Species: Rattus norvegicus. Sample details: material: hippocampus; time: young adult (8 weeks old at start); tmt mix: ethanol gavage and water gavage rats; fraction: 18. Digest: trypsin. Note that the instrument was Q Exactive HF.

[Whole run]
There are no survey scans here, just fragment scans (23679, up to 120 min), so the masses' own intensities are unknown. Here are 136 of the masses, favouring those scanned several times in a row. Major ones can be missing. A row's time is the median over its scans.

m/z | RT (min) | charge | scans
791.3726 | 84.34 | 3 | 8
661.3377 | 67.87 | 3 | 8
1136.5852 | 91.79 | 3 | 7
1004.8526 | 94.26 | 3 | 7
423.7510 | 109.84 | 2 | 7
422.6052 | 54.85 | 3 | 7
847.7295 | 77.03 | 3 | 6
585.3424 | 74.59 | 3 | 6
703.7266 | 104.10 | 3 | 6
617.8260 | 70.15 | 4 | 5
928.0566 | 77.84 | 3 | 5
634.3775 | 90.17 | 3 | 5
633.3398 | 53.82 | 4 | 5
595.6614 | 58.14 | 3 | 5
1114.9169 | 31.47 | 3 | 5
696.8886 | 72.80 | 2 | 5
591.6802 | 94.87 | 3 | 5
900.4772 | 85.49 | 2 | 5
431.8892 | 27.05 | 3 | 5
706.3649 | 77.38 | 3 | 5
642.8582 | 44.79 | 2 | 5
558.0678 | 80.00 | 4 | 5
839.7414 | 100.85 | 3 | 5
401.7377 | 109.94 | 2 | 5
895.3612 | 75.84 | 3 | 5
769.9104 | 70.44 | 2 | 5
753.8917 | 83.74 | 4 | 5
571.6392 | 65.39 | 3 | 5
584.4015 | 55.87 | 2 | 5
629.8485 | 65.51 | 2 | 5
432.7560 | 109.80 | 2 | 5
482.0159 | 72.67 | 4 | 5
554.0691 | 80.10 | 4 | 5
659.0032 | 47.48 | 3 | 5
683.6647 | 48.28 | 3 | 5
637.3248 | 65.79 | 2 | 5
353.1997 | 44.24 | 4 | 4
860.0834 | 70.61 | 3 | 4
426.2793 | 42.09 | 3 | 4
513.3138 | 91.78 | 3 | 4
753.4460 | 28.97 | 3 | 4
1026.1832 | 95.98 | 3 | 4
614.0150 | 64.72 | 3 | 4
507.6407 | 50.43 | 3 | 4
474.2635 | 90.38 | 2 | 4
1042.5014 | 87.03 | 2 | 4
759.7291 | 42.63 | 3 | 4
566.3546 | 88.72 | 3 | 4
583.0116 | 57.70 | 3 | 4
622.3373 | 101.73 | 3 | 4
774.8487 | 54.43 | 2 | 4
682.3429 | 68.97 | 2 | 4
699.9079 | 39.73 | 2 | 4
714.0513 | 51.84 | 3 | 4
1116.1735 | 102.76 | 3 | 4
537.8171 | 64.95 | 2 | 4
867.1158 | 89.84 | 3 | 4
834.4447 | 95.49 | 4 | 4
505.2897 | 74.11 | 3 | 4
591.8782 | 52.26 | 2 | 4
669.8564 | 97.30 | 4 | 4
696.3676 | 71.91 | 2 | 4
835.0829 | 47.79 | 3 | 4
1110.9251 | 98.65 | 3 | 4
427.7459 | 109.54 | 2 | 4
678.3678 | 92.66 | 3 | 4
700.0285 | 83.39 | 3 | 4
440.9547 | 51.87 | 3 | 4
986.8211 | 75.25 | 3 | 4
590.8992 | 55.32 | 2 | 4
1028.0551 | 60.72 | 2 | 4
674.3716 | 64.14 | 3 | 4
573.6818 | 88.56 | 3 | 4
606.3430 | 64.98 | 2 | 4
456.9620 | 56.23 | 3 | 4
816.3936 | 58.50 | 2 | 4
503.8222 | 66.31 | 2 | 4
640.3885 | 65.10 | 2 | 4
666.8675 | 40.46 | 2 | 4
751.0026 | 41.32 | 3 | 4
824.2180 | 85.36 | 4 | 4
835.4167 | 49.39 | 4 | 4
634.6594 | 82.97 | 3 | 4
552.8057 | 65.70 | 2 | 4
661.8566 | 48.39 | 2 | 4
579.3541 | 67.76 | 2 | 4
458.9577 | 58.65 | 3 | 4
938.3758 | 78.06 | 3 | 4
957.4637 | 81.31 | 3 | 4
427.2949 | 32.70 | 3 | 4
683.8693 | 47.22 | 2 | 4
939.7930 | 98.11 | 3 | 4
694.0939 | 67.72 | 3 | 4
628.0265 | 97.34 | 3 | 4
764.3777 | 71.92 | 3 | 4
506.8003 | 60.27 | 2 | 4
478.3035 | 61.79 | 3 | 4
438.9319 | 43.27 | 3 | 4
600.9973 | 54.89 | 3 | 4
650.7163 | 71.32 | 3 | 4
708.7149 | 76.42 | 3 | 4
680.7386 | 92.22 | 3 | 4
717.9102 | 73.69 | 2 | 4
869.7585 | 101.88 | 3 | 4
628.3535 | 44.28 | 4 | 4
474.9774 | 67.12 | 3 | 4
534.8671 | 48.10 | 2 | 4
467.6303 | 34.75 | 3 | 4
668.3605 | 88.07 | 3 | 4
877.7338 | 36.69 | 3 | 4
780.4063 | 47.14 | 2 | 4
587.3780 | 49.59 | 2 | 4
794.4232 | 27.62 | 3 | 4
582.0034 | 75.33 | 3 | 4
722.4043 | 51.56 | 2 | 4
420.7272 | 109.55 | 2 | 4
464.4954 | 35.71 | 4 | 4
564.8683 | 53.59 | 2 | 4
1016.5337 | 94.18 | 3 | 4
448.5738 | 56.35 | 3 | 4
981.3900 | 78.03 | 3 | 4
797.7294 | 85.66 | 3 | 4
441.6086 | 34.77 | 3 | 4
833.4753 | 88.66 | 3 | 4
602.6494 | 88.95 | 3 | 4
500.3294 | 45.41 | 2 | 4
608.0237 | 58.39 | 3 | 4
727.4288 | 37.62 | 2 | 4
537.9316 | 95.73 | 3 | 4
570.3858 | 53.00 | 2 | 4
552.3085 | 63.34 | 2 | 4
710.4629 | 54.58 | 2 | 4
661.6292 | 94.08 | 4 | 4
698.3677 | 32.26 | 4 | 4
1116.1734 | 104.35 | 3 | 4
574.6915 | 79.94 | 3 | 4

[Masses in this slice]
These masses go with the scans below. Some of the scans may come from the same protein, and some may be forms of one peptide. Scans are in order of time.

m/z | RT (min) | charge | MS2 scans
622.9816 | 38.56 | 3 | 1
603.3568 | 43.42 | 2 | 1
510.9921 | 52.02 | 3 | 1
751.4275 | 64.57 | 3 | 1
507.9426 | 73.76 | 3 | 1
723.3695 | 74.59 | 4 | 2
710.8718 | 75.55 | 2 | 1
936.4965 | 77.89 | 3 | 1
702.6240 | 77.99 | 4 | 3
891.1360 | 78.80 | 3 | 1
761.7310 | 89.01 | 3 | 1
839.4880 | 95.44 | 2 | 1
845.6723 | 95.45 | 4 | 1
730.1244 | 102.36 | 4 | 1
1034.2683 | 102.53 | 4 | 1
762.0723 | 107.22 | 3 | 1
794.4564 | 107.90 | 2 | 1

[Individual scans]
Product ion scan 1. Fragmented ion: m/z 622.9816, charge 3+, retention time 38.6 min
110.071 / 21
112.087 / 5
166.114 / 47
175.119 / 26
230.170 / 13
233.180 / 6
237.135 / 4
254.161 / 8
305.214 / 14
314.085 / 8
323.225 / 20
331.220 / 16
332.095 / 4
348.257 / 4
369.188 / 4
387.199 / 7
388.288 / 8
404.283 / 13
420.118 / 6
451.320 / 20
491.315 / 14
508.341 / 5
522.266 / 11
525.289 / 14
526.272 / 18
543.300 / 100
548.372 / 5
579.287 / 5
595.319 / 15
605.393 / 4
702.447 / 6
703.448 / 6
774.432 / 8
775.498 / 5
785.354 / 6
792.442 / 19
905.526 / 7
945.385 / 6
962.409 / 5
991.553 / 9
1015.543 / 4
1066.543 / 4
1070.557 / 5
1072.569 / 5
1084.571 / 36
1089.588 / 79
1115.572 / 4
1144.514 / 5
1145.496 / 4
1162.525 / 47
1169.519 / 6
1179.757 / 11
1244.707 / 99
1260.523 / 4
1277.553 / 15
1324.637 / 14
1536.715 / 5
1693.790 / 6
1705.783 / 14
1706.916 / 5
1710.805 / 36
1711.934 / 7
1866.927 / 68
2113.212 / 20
Peaks accounted for: 175.119 [y1 +R] | 331.220 [y2 +R] | 166.114 [y2^2] | 543.300 [y4 +PD] | 962.409 [y8] | 1162.525 [y10 +SL] | 1277.553 [y11 +N[+0.9840]] | 404.283 [b1 +[+304.2071]-V] | 491.315 [b2 +S] | 792.442 [b5 +VN[+0.9840]S] | 905.526 [b6 +L] | 1324.637 [b10] | 1536.715 [b12 +PD] | 525.289 [y4-18] | 526.272 [y4-17] | 785.354 [y7-17] | 945.385 [y8-17] | 1144.514 [y10-18] | 1145.496 [y10-17] | 1260.523 [y11-17] | 774.432 [b5-18] | 1866.927 [precursor] | 369.188 [internal PDR] | 420.118 [internal C[+57.0215]SGD] | 112.087 [imm(R-17)] | 305.214 [cleaved tag]
Top candidate: [+304.2071]-VSVN[+0.9840]SLC[+57.0215]SGDPDRR
Est. probability: 99%

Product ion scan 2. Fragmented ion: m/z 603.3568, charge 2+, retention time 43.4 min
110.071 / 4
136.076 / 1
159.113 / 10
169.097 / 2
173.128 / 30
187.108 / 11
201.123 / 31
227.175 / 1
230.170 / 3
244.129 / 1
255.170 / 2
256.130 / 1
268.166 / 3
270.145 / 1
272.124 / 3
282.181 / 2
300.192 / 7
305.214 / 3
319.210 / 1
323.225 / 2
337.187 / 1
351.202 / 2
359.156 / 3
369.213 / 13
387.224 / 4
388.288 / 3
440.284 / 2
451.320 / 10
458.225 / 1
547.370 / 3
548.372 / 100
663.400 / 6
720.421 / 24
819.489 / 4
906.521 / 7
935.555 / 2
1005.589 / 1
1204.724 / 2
Peaks accounted for: 451.320 [y1 +K[+304.2071]] | 548.372 [y2 +P] | 663.400 [y3 +D] | 720.421 [y4 +G] | 819.489 [y5 +V] | 906.521 [y6 +S] | 1005.589 [y7 +V] | 201.123 [b2 +SI] | 300.192 [b3 +V] | 387.224 [b4 +S] | 282.181 [b3-18] | 369.213 [b4-18] | 173.128 [a2] | 159.113 [internal VS-28] | 169.097 [internal VS-18] | 187.108 [internal VS] | 244.129 [internal SVG] | 272.124 [internal VGD] | 359.156 [internal SVGD] | 305.214 [cleaved tag]
Top candidate: SIVSVGDPK[+304.2071]
Est. probability: 99%

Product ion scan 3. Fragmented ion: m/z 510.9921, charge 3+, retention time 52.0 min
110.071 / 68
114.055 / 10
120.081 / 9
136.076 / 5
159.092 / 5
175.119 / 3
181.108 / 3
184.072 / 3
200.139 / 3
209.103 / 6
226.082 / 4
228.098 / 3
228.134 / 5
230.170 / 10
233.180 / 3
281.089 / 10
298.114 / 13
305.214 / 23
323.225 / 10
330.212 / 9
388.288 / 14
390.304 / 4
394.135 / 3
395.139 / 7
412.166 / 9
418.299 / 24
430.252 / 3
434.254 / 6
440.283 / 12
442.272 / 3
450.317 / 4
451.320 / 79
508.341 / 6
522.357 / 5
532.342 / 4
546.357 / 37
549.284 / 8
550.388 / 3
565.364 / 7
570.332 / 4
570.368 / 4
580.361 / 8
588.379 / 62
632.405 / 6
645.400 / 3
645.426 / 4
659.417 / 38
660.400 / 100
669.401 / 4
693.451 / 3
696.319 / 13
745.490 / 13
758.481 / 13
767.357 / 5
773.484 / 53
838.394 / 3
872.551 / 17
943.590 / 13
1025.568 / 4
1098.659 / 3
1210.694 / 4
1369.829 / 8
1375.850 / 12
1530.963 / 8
Peaks accounted for: 451.320 [y1 +K[+304.2071]] | 588.379 [y2 +H] | 659.417 [y3 +A] | 330.212 [y3^2] | 758.481 [y4 +V] | 418.299 [b1 +[+304.2071]-L] | 546.357 [b2 +Q] | 660.400 [b3 +N] | 773.484 [b4 +L] | 872.551 [b5 +V] | 943.590 [b6 +A] | 570.368 [y2-18] | 390.304 [a1] | 632.405 [a3] | 745.490 [a4] | 1530.963 [precursor] | 181.108 [internal AH-28] | 200.139 [internal NL-28] | 209.103 [internal AH] | 228.134 [internal NL] | 110.071 [imm(H)] | 305.214 [cleaved tag]
Top candidate: [+304.2071]-LQNLVAHK[+304.2071]
Est. probability: 99%

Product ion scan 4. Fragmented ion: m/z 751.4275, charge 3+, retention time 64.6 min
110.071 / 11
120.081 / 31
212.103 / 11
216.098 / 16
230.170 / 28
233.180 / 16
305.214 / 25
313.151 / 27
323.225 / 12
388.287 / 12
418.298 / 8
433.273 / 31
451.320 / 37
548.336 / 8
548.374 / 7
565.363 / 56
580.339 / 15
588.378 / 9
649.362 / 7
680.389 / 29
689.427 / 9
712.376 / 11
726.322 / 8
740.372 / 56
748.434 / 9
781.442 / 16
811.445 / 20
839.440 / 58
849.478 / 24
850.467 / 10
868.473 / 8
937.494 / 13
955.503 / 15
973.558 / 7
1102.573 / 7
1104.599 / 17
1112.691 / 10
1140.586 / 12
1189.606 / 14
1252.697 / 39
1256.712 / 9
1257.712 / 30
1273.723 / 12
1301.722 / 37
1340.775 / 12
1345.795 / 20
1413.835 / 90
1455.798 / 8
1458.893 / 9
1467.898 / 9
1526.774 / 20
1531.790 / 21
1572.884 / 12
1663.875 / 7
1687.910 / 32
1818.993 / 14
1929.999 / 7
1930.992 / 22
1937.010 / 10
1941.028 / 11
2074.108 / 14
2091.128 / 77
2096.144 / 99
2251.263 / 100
Peaks accounted for: 451.320 [y1 +K[+304.2071]] | 565.363 [y2 +N] | 680.389 [y3 +N[+0.9840]] | 1112.691 [y4 +K[+304.2071]] | 1413.835 [y7 +PGF] | 433.273 [b1 +[+304.2071]-Q] | 580.339 [b2 +F] | 740.372 [b3 +C[+57.0215]] | 839.440 [b4 +V] | 1140.586 [b7 +PGF] | 1572.884 [b8 +K[+304.2071]] | 1687.910 [b9 +N[+0.9840]] | 548.336 [y2-17] | 712.376 [a3] | 811.445 [a4] | 849.478 [internal PGFK[+304.2071]N[+0.9840]] | 120.081 [imm(F)] | 305.214 [cleaved tag]
Top candidate: [+304.2071]-QFC[+57.0215]VPGFK[+304.2071]N[+0.9840]NK[+304.2071]
Est. probability: 99%

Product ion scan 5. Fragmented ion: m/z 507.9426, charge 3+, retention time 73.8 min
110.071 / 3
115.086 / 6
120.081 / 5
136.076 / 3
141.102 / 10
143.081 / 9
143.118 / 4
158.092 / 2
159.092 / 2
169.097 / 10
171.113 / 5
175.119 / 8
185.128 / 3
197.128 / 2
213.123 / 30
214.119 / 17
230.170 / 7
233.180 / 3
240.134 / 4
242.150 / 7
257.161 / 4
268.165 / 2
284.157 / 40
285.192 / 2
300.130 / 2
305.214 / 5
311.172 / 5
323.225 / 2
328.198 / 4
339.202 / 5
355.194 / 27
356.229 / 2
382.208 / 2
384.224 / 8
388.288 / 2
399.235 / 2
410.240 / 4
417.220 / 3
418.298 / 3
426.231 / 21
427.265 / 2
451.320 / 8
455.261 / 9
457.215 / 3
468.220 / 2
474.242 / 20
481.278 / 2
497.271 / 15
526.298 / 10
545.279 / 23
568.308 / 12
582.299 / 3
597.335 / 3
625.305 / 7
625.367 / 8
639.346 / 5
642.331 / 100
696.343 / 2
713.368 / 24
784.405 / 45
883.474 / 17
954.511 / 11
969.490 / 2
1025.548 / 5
Peaks accounted for: 175.119 [y1 +R] | 417.220 [y5] | 474.242 [y6 +G] | 545.279 [y7 +A] | 642.331 [y8 +P] | 713.368 [y9 +A] | 784.405 [y10 +A] | 883.474 [y11 +V] | 954.511 [y12 +A] | 1025.548 [y13 +A] | 213.123 [b2 +[+42.0106]-AV] | 284.157 [b3 +A] | 355.194 [b4 +A] | 426.231 [b5 +A] | 497.271 [b6 +A] | 568.308 [b7 +A] | 639.346 [b8 +A] | 158.092 [y1-17] | 457.215 [y6-17] | 625.305 [y8-17] | 696.343 [y9-17] | 185.128 [a2] | 115.086 [internal AA-28] | 141.102 [internal AP-28] | 143.081 [internal AA] | 143.118 [internal VA-28] | 169.097 [internal AP] | 171.113 [internal VA] | 214.119 [internal AAA] | 240.134 [internal AAP] | 242.150 [internal VAA] | 311.172 [internal AAPA] | 339.202 [internal VAAP]
Top candidate: [+42.0106]-AVAAAAAAVAAPAGGGGAR
Est. probability: 99%

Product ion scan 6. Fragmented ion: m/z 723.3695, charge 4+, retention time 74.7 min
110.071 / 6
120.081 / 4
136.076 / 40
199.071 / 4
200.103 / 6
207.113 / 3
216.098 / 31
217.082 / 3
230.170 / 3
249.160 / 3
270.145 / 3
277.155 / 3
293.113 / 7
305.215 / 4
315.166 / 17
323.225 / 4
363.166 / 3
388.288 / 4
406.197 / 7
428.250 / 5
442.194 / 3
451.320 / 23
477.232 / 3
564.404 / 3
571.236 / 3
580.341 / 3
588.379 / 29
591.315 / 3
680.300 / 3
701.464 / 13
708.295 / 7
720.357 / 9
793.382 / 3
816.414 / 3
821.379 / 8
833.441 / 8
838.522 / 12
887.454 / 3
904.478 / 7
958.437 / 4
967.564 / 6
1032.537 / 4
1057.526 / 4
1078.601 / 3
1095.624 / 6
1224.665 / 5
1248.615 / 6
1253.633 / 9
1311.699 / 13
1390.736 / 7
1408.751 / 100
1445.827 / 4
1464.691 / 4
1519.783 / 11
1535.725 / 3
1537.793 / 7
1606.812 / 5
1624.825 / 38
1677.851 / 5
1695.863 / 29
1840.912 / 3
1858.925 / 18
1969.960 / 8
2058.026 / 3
Peaks accounted for: 451.320 [y1 +K[+304.2071]] | 588.379 [y2 +H] | 701.464 [y3 +L] | 838.522 [y4 +H] | 967.564 [y5 +E] | 1095.624 [y6 +Q] | 1224.665 [y7 +E] | 1311.699 [y8 +S] | 1408.751 [y9 +P] | 1537.793 [y10 +E] | 1624.825 [y11 +S] | 1695.863 [y12 +A] | 1858.925 [y13 +Y] | 2058.026 [y15 +AQ] | 216.098 [b2 +TN] | 315.166 [b3 +V] | 428.250 [b4 +L] | 591.315 [b5 +Y] | 720.357 [b6 +E] | 833.441 [b7 +L] | 904.478 [b8 +A] | 1032.537 [b9 +Q] | 1078.601 [y6-17] | 1390.736 [y9-18] | 1519.783 [y10-18] | 1606.812 [y11-18] | 1677.851 [y12-18] | 1840.912 [y13-18] | 1969.960 [y14-17] | 199.071 [b2-17] | 816.414 [b7-17] | 887.454 [b8-17] | 1248.615 [b11-18] | 1464.691 [b13-18] | 200.103 [internal AQ] | 217.082 [internal SE] | 249.160 [internal LY-28] | 277.155 [internal LY] | 293.113 [internal YE] | 363.166 [internal AQY] | 406.197 [internal LYE] | 442.194 [internal PSEQ] | 477.232 [internal YELA] | 571.236 [internal PSEQE] | 708.295 [internal PSEQEH] | 110.071 [imm(H)] | 136.076 [imm(Y)] | 305.215 [cleaved tag]
Top candidate: TNVLYELAQYASEPSEQEHLHK[+304.2071]
Est. probability: 99%

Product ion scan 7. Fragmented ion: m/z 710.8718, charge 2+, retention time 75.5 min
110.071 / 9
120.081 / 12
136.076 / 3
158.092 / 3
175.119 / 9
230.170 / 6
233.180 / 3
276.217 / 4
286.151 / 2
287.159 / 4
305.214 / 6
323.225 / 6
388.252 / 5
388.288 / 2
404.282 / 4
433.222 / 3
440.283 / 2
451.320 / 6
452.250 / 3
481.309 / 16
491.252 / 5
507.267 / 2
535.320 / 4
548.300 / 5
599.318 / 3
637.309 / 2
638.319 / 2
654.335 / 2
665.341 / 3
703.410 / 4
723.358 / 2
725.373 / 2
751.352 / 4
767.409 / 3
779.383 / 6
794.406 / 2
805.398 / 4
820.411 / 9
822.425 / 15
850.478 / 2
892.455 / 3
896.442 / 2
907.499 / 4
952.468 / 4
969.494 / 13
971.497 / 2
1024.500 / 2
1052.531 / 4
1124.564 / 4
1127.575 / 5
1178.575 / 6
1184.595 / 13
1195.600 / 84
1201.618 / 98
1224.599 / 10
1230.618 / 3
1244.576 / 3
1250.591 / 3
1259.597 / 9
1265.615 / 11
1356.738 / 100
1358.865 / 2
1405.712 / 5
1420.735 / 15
Peaks accounted for: 175.119 [y1 +R] | 507.267 [y5] | 654.335 [y6 +F] | 725.373 [y7 +A] | 822.425 [y8 +P] | 969.494 [y9 +F] | 452.250 [b1 +[+304.2071]-M[+15.9949]] | 599.318 [b2 +F] | 767.409 [b4 +PA] | 971.497 [b6 +FG] | 158.092 [y1-17] | 286.151 [y3-17] | 433.222 [y4-17] | 637.309 [y6-17] | 805.398 [y8-17] | 952.468 [y9-17] | 535.320 [b2-64] | 703.410 [b4-64] | 850.478 [b5-64] | 907.499 [b6-64] | 1420.735 [precursor] | 120.081 [imm(F)] | 305.214 [cleaved tag]
Top candidate: [+304.2071]-M[+15.9949]FPAFGFGAR
Est. probability: 90%

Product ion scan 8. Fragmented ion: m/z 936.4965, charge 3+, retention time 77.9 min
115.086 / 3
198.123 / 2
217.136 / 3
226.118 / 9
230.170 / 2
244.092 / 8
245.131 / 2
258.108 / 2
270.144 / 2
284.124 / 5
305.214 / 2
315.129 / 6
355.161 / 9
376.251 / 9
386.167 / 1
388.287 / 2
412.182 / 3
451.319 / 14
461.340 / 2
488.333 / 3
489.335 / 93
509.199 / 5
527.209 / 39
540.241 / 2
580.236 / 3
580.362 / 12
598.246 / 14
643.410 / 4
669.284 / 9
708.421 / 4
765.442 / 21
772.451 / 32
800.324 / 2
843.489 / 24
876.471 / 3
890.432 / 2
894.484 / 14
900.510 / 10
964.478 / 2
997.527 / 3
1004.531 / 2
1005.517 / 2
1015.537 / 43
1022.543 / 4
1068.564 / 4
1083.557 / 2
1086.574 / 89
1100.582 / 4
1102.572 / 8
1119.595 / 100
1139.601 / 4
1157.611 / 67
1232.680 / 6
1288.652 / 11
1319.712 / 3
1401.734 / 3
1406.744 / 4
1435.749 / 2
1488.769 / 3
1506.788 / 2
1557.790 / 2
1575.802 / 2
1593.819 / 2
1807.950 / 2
Peaks accounted for: 451.319 [y1 +K[+304.2071]] | 580.362 [y2 +E] | 708.421 [y3 +Q] | 765.442 [y4 +G] | 894.484 [y5 +E] | 1022.543 [y6 +Q] | 1119.595 [y7 +P] | 1232.680 [y8 +L] | 1319.712 [y9 +S] | 1406.744 [y10 +S] | 376.251 [b1 +[+304.2071]-A] | 489.335 [b2 +I] | 643.410 [b4 +PG] | 772.451 [b5 +E] | 843.489 [b6 +A] | 900.510 [b7 +G] | 1015.537 [b8 +D] | 1086.574 [b9 +A] | 1157.611 [b10 +A] | 1288.652 [b11 +M] | 1401.734 [b12 +L] | 1488.769 [b13 +S] | 1575.802 [b14 +S] | 876.471 [y5-18] | 1004.531 [y6-18] | 1005.517 [y6-17] | 1102.572 [y7-17] | 997.527 [b8-18] | 1068.564 [b9-18] | 1139.601 [b10-18] | 1557.790 [b14-18] | 461.340 [a2] | 198.123 [internal PQ-28] | 217.136 [internal ML-28] | 226.118 [internal PQ] | 244.092 [internal AGD] | 245.131 [internal ML] | 258.108 [internal QE] | 284.124 [internal PGE] | 315.129 [internal QEG] | 355.161 [internal PQE] | 412.182 [internal PQEG] | 527.209 [internal PGEAGD] | 540.241 [internal PQEGQ] | 669.284 [internal PQEGQE] | 305.214 [cleaved tag]
Top candidate: [+304.2071]-AIPGEAGDAAMLSSLPQEGQEK[+304.2071]
Est. probability: 99%

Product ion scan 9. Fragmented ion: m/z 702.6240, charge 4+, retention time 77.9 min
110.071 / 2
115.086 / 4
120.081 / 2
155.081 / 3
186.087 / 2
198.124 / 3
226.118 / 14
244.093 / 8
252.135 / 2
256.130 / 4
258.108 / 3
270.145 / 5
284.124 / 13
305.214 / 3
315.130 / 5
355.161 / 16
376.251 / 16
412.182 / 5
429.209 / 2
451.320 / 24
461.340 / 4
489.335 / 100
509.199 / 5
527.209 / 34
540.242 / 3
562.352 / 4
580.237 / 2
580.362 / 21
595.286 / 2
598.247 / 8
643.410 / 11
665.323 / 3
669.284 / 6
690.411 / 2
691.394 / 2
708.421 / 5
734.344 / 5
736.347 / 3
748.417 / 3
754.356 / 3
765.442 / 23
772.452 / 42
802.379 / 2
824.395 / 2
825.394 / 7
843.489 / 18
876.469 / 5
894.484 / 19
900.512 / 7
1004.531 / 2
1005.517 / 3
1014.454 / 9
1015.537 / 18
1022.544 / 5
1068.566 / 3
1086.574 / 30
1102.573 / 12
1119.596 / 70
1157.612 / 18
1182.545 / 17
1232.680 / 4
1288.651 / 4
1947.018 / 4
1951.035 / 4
Same neutral mass as scan 8, at another charge and at about the same time. Shared peaks include that scan's y1, y2, y3, y4, y5, y6, y7 and y8.
Peaks accounted for: 451.320 [y1 +K[+304.2071]] | 580.362 [y2 +E] | 708.421 [y3 +Q] | 765.442 [y4 +G] | 894.484 [y5 +E] | 1022.544 [y6 +Q] | 1119.596 [y7 +P] | 1232.680 [y8 +L] | 376.251 [b1 +[+304.2071]-A] | 489.335 [b2 +I] | 643.410 [b4 +PG] | 772.452 [b5 +E] | 843.489 [b6 +A] | 900.512 [b7 +G] | 1015.537 [b8 +D] | 1086.574 [b9 +A] | 1157.612 [b10 +A] | 1288.651 [b11 +M] | 562.352 [y2-18] | 690.411 [y3-18] | 691.394 [y3-17] | 748.417 [y4-17] | 876.469 [y5-18] | 1004.531 [y6-18] | 1005.517 [y6-17] | 1102.573 [y7-17] | 1068.566 [b9-18] | 461.340 [a2] | 155.081 [internal PG] | 186.087 [internal GQ] | 198.124 [internal PQ-28] | 226.118 [internal PQ] | 244.093 [internal AGD] | 258.108 [internal QE] | 284.124 [internal PGE] | 315.130 [internal QEG] | 355.161 [internal PQE] | 412.182 [internal PQEG] | 527.209 [internal PGEAGD] | 540.242 [internal PQEGQ] | 669.284 [internal PQEGQE] | 305.214 [cleaved tag]
Top candidate: [+304.2071]-AIPGEAGDAAMLSSLPQEGQEK[+304.2071]
Est. probability: 99%

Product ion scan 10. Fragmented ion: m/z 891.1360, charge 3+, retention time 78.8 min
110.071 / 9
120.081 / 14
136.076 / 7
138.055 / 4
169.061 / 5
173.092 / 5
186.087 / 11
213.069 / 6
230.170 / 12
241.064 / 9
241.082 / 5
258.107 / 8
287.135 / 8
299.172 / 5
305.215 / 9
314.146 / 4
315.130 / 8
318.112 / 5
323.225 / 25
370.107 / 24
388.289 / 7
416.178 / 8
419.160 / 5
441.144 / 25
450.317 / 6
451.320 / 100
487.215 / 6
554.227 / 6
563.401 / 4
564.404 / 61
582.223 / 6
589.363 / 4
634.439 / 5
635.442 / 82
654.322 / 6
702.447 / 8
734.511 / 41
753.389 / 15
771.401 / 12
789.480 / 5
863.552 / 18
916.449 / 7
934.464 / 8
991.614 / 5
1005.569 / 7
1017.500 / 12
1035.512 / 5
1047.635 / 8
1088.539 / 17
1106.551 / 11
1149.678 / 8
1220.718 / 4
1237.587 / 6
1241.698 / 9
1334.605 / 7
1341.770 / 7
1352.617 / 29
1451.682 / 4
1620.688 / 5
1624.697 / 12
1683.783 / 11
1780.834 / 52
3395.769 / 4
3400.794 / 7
Peaks accounted for: 451.320 [y1 +K[+304.2071]] | 564.404 [y2 +I] | 635.442 [y3 +A] | 734.511 [y4 +V] | 863.552 [y5 +E] | 991.614 [y6 +Q] | 1149.678 [y8 +TG] | 1220.718 [y9 +A] | 299.172 [b3 +IGQ] | 771.401 [b9] | 934.464 [b10 +Y] | 1035.512 [b11 +T] | 1106.551 [b12 +A] | 1237.587 [b13 +M] | 1352.617 [b14 +D] | 1451.682 [b15 +V] | 654.322 [b8-18] | 753.389 [b9-18] | 916.449 [b10-18] | 1017.500 [b11-18] | 1088.539 [b12-18] | 1334.605 [b14-18] | 173.092 [internal TA] | 186.087 [internal GQ] | 258.107 [internal QE] | 287.135 [internal TGQ] | 314.146 [internal GQGA] | 315.130 [internal GQE] | 318.112 [internal AMD] | 416.178 [internal TGQE] | 419.160 [internal TAMD] | 136.076 [imm(Y)] | 305.215 [cleaved tag]
Top candidate: IGQGASGTVYTAMDVATGQEVAIK[+304.2071]
Est. probability: 99%

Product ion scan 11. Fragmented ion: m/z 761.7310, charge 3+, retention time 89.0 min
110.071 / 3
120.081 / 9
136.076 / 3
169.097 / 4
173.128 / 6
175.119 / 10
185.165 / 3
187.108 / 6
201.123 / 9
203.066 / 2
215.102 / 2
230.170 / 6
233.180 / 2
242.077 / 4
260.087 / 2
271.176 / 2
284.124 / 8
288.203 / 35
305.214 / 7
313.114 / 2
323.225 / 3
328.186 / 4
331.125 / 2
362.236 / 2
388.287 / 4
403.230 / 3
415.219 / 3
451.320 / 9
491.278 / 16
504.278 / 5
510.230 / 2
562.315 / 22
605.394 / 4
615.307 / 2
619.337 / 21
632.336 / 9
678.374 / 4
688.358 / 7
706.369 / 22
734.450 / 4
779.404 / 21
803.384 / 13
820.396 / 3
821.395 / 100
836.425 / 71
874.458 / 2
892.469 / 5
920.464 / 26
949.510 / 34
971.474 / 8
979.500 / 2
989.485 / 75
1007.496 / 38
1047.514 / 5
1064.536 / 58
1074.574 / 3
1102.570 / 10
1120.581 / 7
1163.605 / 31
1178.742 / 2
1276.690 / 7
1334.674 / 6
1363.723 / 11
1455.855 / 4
Peaks accounted for: 175.119 [y1 +R] | 288.203 [y2 +L] | 403.230 [y3 +D] | 504.278 [y4 +T] | 632.336 [y5 +Q] | 779.404 [y6 +F] | 836.425 [y7 +G] | 949.510 [y8 +L] | 1064.536 [y9 +D] | 1163.605 [y10 +V] | 1276.690 [y11 +L] | 1363.723 [y12 +S] | 362.236 [b1 +[+304.2071]-G] | 491.278 [b2 +E] | 562.315 [b3 +A] | 619.337 [b4 +G] | 706.369 [b5 +S] | 821.395 [b6 +D] | 920.464 [b7 +V] | 1007.496 [b8 +S] | 1120.581 [b9 +L] | 1334.674 [b11 +VD] | 271.176 [y2-17] | 615.307 [y5-17] | 1047.514 [y9-17] | 688.358 [b5-18] | 803.384 [b6-18] | 989.485 [b8-18] | 1102.570 [b9-18] | 678.374 [a5] | 892.469 [a7] | 979.500 [a8] | 169.097 [internal VS-18] | 173.128 [internal SL-28] | 187.108 [internal VS] | 201.123 [internal SL] | 203.066 [internal SD] | 215.102 [internal DV] | 242.077 [internal GSD-18] | 260.087 [internal GSD] | 328.186 [internal LVD] | 331.125 [internal AGSD] | 415.219 [internal DVSL] | 120.081 [imm(F)] | 305.214 [cleaved tag]
Top candidate: [+304.2071]-GEAGSDVSLVDLGFQTDLR
Est. probability: 99%

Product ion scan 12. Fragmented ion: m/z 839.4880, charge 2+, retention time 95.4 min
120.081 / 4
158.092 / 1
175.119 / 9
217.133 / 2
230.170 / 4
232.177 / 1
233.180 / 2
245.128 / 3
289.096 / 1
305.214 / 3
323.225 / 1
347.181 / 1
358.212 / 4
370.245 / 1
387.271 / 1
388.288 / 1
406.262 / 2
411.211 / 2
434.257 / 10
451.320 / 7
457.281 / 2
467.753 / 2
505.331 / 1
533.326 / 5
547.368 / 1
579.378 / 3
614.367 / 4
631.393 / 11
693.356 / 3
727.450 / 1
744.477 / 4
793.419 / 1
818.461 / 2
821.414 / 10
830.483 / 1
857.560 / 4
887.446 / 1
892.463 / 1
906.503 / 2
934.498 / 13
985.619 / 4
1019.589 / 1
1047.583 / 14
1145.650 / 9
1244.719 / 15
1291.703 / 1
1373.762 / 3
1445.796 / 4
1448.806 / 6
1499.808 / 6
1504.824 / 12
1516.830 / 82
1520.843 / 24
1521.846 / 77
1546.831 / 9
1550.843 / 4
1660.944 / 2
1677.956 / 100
Peaks accounted for: 175.119 [y1 +R] | 387.271 [y3 +LV] | 631.393 [y5 +PF] | 744.477 [y6 +L] | 857.560 [y7 +L] | 985.619 [y8 +Q] | 1145.650 [y9 +C[+57.0215]] | 1244.719 [y10 +V] | 434.257 [b1 +[+304.2071]-E] | 533.326 [b2 +V] | 693.356 [b3 +C[+57.0215]] | 821.414 [b4 +Q] | 934.498 [b5 +L] | 1047.583 [b6 +L] | 1291.703 [b8 +PF] | 158.092 [y1-17] | 370.245 [y3-17] | 614.367 [y5-17] | 727.450 [y6-17] | 406.262 [a1] | 505.331 [a2] | 793.419 [a4] | 906.503 [a5] | 1019.589 [a6] | 830.483 [precursor-18^2] | 358.212 [internal LPF] | 457.281 [internal PFLV] | 120.081 [imm(F)] | 305.214 [cleaved tag]
Top candidate: [+304.2071]-EVC[+57.0215]QLLPFLVR
Est. probability: 99%

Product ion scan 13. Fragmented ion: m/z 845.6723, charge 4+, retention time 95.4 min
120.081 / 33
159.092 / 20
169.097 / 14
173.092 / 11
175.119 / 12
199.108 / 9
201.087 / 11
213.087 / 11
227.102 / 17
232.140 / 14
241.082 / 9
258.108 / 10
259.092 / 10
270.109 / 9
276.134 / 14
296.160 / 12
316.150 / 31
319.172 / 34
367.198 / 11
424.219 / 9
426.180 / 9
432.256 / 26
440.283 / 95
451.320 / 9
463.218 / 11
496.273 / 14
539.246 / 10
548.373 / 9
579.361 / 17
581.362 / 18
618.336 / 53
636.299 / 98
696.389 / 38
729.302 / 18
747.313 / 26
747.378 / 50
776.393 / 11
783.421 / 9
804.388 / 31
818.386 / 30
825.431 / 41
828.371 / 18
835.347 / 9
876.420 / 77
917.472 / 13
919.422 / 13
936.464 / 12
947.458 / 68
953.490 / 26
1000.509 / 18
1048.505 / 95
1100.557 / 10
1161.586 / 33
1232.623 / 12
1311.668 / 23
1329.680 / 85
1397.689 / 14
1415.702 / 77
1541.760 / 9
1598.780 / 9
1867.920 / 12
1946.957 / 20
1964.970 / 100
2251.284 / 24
Peaks accounted for: 175.119 [y1 +R] | 232.140 [y2 +G] | 319.172 [y3 +S] | 432.256 [y4 +L] | 618.336 [y5 +W] | 747.378 [y6 +E] | 876.420 [y7 +E] | 947.458 [y8 +A] | 1048.505 [y9 +T] | 1161.586 [y10 +L] | 1232.623 [y11 +A] | 1329.680 [y12 +P] | 1541.760 [y14 +PD] | 1598.780 [y15 +G] | 1867.920 [y18 +PTA] | 1964.970 [y19 +P] | 1415.702 [b9] | 1311.668 [y12-18] | 1946.957 [y19-18] | 1397.689 [b9-18] | 169.097 [internal PA] | 173.092 [internal TA] | 199.108 [internal PT] | 201.087 [internal AE] | 213.087 [internal PD] | 241.082 [internal EE-18] | 258.108 [internal QE] | 259.092 [internal EE] | 270.109 [internal GPD] | 276.134 [internal FQ] | 296.160 [internal PPT] | 367.198 [internal PPTA] | 424.219 [internal PPTAG] | 539.246 [internal PTAGPD] | 120.081 [imm(F)] | 159.092 [imm(W)]
Top candidate: [+304.2071]-SDLFQEDLYPPTAGPDPALTAEEWLSGR
Est. probability: 99%

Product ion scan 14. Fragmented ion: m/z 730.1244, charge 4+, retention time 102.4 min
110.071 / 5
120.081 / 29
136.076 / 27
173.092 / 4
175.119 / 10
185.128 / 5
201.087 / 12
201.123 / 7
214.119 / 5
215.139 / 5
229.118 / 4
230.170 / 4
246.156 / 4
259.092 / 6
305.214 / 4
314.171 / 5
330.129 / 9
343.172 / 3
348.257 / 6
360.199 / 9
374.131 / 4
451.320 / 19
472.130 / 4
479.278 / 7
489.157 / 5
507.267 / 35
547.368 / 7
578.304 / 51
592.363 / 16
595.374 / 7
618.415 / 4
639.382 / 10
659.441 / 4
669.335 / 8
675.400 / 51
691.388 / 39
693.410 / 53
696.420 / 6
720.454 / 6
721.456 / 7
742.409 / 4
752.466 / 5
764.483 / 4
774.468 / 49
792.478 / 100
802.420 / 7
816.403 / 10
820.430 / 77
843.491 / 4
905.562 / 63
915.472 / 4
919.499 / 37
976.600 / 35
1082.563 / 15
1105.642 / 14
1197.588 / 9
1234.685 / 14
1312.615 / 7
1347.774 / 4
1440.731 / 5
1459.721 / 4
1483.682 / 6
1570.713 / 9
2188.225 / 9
Peaks accounted for: 175.119 [y1 +R] | 246.156 [y2 +A] | 360.199 [y3 +N] | 507.267 [y4 +F] | 578.304 [y5 +A] | 691.388 [y6 +L] | 820.430 [y7 +E] | 919.499 [y8 +V] | 1082.563 [y9 +Y] | 1197.588 [y10 +D] | 1312.615 [y11 +D] | 1483.682 [y13 +GN] | 1570.713 [y14 +S] | 479.278 [b2 +[+304.2071]-SS] | 592.363 [b3 +I] | 693.410 [b4 +T] | 792.478 [b5 +V] | 905.562 [b6 +I] | 976.600 [b7 +A] | 1105.642 [b8 +E] | 1234.685 [b9 +E] | 1347.774 [b10 +L] | 343.172 [y3-17] | 802.420 [y7-18] | 675.400 [b4-18] | 774.468 [b5-18] | 764.483 [a5] | 173.092 [internal AE-28] | 185.128 [internal IA] | 201.087 [internal AE] | 201.123 [internal SI] | 215.139 [internal IT] | 229.118 [internal VE] | 259.092 [internal EE] | 314.171 [internal IAE] | 330.129 [internal AEE] | 374.131 [internal SGND] | 120.081 [imm(F)] | 136.076 [imm(Y)] | 305.214 [cleaved tag]
Top candidate: [+304.2071]-SSITVIAEELSGNDDYVELAFNAR
Est. probability: 99%

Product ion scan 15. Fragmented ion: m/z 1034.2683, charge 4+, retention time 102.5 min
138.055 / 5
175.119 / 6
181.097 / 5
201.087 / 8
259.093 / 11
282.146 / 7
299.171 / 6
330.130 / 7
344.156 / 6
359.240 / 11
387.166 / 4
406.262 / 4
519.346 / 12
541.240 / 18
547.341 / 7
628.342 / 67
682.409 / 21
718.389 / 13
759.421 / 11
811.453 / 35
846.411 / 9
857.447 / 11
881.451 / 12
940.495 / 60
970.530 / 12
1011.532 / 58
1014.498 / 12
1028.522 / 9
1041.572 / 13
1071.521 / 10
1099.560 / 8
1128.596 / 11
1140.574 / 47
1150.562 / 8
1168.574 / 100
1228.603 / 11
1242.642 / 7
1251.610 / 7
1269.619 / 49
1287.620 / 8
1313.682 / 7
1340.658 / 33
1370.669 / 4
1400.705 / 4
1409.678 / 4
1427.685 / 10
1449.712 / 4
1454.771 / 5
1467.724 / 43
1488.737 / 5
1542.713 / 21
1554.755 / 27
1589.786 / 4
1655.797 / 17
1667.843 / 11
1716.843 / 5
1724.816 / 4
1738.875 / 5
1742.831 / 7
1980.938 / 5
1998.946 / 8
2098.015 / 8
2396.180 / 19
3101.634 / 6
Peaks accounted for: 175.119 [y1 +R] | 359.240 [y3 +AL] | 628.342 [y6 +PGD] | 846.411 [y7 +W[+31.9898]] | 1014.498 [y9 +PA] | 1071.521 [y10 +G] | 1168.574 [y11 +P] | 1370.669 [y13 +TT] | 1467.724 [y14 +P] | 1554.755 [y15 +S] | 1667.843 [y16 +I] | 1738.875 [y17 +A] | 406.262 [b1 +[+304.2071]-T] | 519.346 [b2 +L] | 682.409 [b3 +Y] | 811.453 [b4 +E] | 940.495 [b5 +E] | 1011.532 [b6 +A] | 1140.574 [b7 +E] | 1269.619 [b8 +E] | 1340.658 [b9 +A] | 1427.685 [b10 +S] | 1542.713 [b11 +D] | 1655.797 [b12 +I] | 1742.831 [b13 +S] | 1998.946 [b15 +QQ] | 2098.015 [b16 +V] | 2396.180 [b19 +ANL] | 1150.562 [y11-18] | 1449.712 [y14-18] | 1488.737 [y29-18^2] | 1251.610 [b8-18] | 1409.678 [b10-18] | 1724.816 [b13-18] | 1980.938 [b15-18] | 201.087 [internal EA] | 259.093 [internal EE] | 299.171 [internal QVA] | 330.130 [internal EEA] | 344.156 [internal SQQ] | 387.166 [internal PAW[+31.9898]] | 541.240 [internal PGPAW[+31.9898]]
Top candidate: [+304.2071]-TLYEEAEEASDISQQVANLAISPTTPGPAW[+31.9898]PGDALR
Est. probability: 90%

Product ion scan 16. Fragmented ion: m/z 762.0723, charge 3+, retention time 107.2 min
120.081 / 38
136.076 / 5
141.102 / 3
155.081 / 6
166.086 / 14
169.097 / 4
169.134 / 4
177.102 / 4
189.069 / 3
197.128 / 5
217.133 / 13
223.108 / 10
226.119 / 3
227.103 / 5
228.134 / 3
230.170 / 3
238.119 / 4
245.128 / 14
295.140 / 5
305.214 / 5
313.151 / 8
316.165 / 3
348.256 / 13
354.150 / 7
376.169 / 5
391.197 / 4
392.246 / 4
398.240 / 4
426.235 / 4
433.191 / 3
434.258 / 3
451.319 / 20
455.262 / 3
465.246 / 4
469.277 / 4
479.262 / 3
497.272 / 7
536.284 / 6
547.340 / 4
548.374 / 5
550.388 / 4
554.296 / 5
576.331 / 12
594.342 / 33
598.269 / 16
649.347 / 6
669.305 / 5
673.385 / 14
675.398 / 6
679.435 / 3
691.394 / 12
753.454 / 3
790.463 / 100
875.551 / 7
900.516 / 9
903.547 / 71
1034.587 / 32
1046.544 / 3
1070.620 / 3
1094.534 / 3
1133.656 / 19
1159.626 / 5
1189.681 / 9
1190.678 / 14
Peaks accounted for: 166.086 [y1 +F] | 223.108 [y2 +G] | 354.150 [y3 +M] | 598.269 [y5 +PF] | 669.305 [y6 +A] | 1094.534 [y11] | 392.246 [b1 +[+304.2071]-S] | 594.342 [b3 +TT] | 691.394 [b4 +P] | 790.463 [b5 +V] | 903.547 [b6 +I] | 1034.587 [b7 +M] | 1133.656 [b8 +V] | 1190.678 [b9 +G] | 576.331 [b3-18] | 673.385 [b4-18] | 875.551 [a6] | 141.102 [internal AP-28] | 155.081 [internal GP] | 169.097 [internal AP] | 169.134 [internal PV-28] | 189.069 [internal MG] | 197.128 [internal PV] | 217.133 [internal PF-28] | 245.128 [internal PF] | 313.151 [internal GPGT] | 316.165 [internal APF] | 376.169 [internal PFM] | 426.235 [internal PGTGI] | 433.191 [internal PFMG] | 497.272 [internal PGTGIA] | 120.081 [imm(F)] | 305.214 [cleaved tag]
Top candidate: [+304.2071]-STTPVIMVGPGTGIAPFMGF
Est. probability: 99%

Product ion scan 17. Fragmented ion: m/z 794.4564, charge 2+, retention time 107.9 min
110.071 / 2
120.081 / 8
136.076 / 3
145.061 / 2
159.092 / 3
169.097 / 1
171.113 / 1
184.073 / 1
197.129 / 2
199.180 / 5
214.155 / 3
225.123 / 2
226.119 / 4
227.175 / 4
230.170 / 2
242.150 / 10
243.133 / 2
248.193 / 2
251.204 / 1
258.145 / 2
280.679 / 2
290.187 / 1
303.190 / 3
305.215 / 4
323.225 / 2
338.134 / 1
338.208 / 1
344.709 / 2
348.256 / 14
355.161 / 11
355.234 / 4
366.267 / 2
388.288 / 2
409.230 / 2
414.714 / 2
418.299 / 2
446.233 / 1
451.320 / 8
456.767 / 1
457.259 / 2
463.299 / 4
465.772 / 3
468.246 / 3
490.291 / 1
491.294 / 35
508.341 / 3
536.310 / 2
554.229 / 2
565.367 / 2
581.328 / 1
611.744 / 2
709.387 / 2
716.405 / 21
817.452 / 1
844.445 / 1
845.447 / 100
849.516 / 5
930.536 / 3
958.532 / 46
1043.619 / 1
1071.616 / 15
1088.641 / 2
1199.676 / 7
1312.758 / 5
Peaks accounted for: 491.294 [b1 +[+304.2071]-W] | 716.405 [b3 +PQ] | 845.447 [b4 +E] | 958.532 [b5 +L] | 1071.616 [b6 +L] | 1199.676 [b7 +Q] | 1312.758 [b8 +L] | 145.061 [y2-18] | 258.145 [y3-18] | 463.299 [a1] | 817.452 [a4] | 930.536 [a5] | 1043.619 [a6] | 171.113 [internal LG] | 199.180 [internal LL-28] | 214.155 [internal LQ-28] | 225.123 [internal EL-18] | 226.119 [internal PQ] | 227.175 [internal LL] | 242.150 [internal LQ] | 243.133 [internal EL] | 355.161 [internal PQE] | 355.234 [internal LLQ] | 468.246 [internal PQEL] | 581.328 [internal PQELL] | 709.387 [internal PQELLQ] | 159.092 [imm(W)] | 305.215 [cleaved tag]
Top candidate: [+304.2071]-WPQELLQLLGS
Est. probability: 99%

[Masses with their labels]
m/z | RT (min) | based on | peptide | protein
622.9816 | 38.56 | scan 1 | [+304.2071]-VSVN[+0.9840]SLC[+57.0215]SGDPDRR | Cpne4
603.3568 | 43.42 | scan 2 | SIVSVGDPK[+304.2071] | Pak1 (or a close relative)
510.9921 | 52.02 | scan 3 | [+304.2071]-LQNLVAHK[+304.2071] | Snx16
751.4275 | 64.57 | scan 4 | [+304.2071]-QFC[+57.0215]VPGFK[+304.2071]N[+0.9840]NK[+304.2071] | Slc44a2
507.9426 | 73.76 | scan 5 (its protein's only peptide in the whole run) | [+42.0106]-AVAAAAAAVAAPAGGGGAR | Sntb1 (rests on one peptide)
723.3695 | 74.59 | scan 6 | TNVLYELAQYASEPSEQEHLHK[+304.2071] | Por
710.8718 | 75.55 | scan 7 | [+304.2071]-M[+15.9949]FPAFGFGAR | Cpne4
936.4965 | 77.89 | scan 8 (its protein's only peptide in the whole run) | [+304.2071]-AIPGEAGDAAMLSSLPQEGQEK[+304.2071] | Rmdn3 (rests on one peptide)
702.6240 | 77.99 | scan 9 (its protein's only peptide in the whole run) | [+304.2071]-AIPGEAGDAAMLSSLPQEGQEK[+304.2071] | Rmdn3 (rests on one peptide)
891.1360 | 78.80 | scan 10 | IGQGASGTVYTAMDVATGQEVAIK[+304.2071] | Pak1
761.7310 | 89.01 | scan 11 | [+304.2071]-GEAGSDVSLVDLGFQTDLR | Slc44a2
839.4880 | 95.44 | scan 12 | [+304.2071]-EVC[+57.0215]QLLPFLVR | Ncdn
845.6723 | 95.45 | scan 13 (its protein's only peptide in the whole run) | [+304.2071]-SDLFQEDLYPPTAGPDPALTAEEWLSGR | Coro1a (rests on one peptide)
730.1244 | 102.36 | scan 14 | [+304.2071]-SSITVIAEELSGNDDYVELAFNAR | Cpne4
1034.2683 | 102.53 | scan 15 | [+304.2071]-TLYEEAEEASDISQQVANLAISPTTPGPAW[+31.9898]PGDALR | Ncdn
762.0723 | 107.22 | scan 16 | [+304.2071]-STTPVIMVGPGTGIAPFMGF | Por
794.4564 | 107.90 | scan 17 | [+304.2071]-WPQELLQLLGS | Ncdn

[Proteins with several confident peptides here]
- Scans 1, 7 and 14: 3 peptides of Copine 4 (Cpne4, A0ABK0LVU1). These scans cover residues 159-182, 230-243 and 375-384 of its 575 residues.
- Scans 2 and 10: 2 peptides of Serine/threonine-protein kinase PAK 1 (Pak1, P35465). These scans cover residues 258-266 and 275-298 of its 544 residues. 1 of the peptides could also come from a close relative.
- Scans 4 and 11: 2 peptides of Choline transporter-like protein 2 (Slc44a2, B4F795). These scans cover residues 137-147 and 288-306 of its 705 residues.
- Scans 6 and 16: 2 peptides of NADPH--cytochrome P450 reductase (Por, P00388). These scans cover residues 383-404 and 524-543 of its 678 residues.
- Scans 12, 15 and 17: 3 peptides of Neurochondrin (Ncdn, O35095). These scans cover residues 413-423, 427-462 and 663-673 of its 729 residues.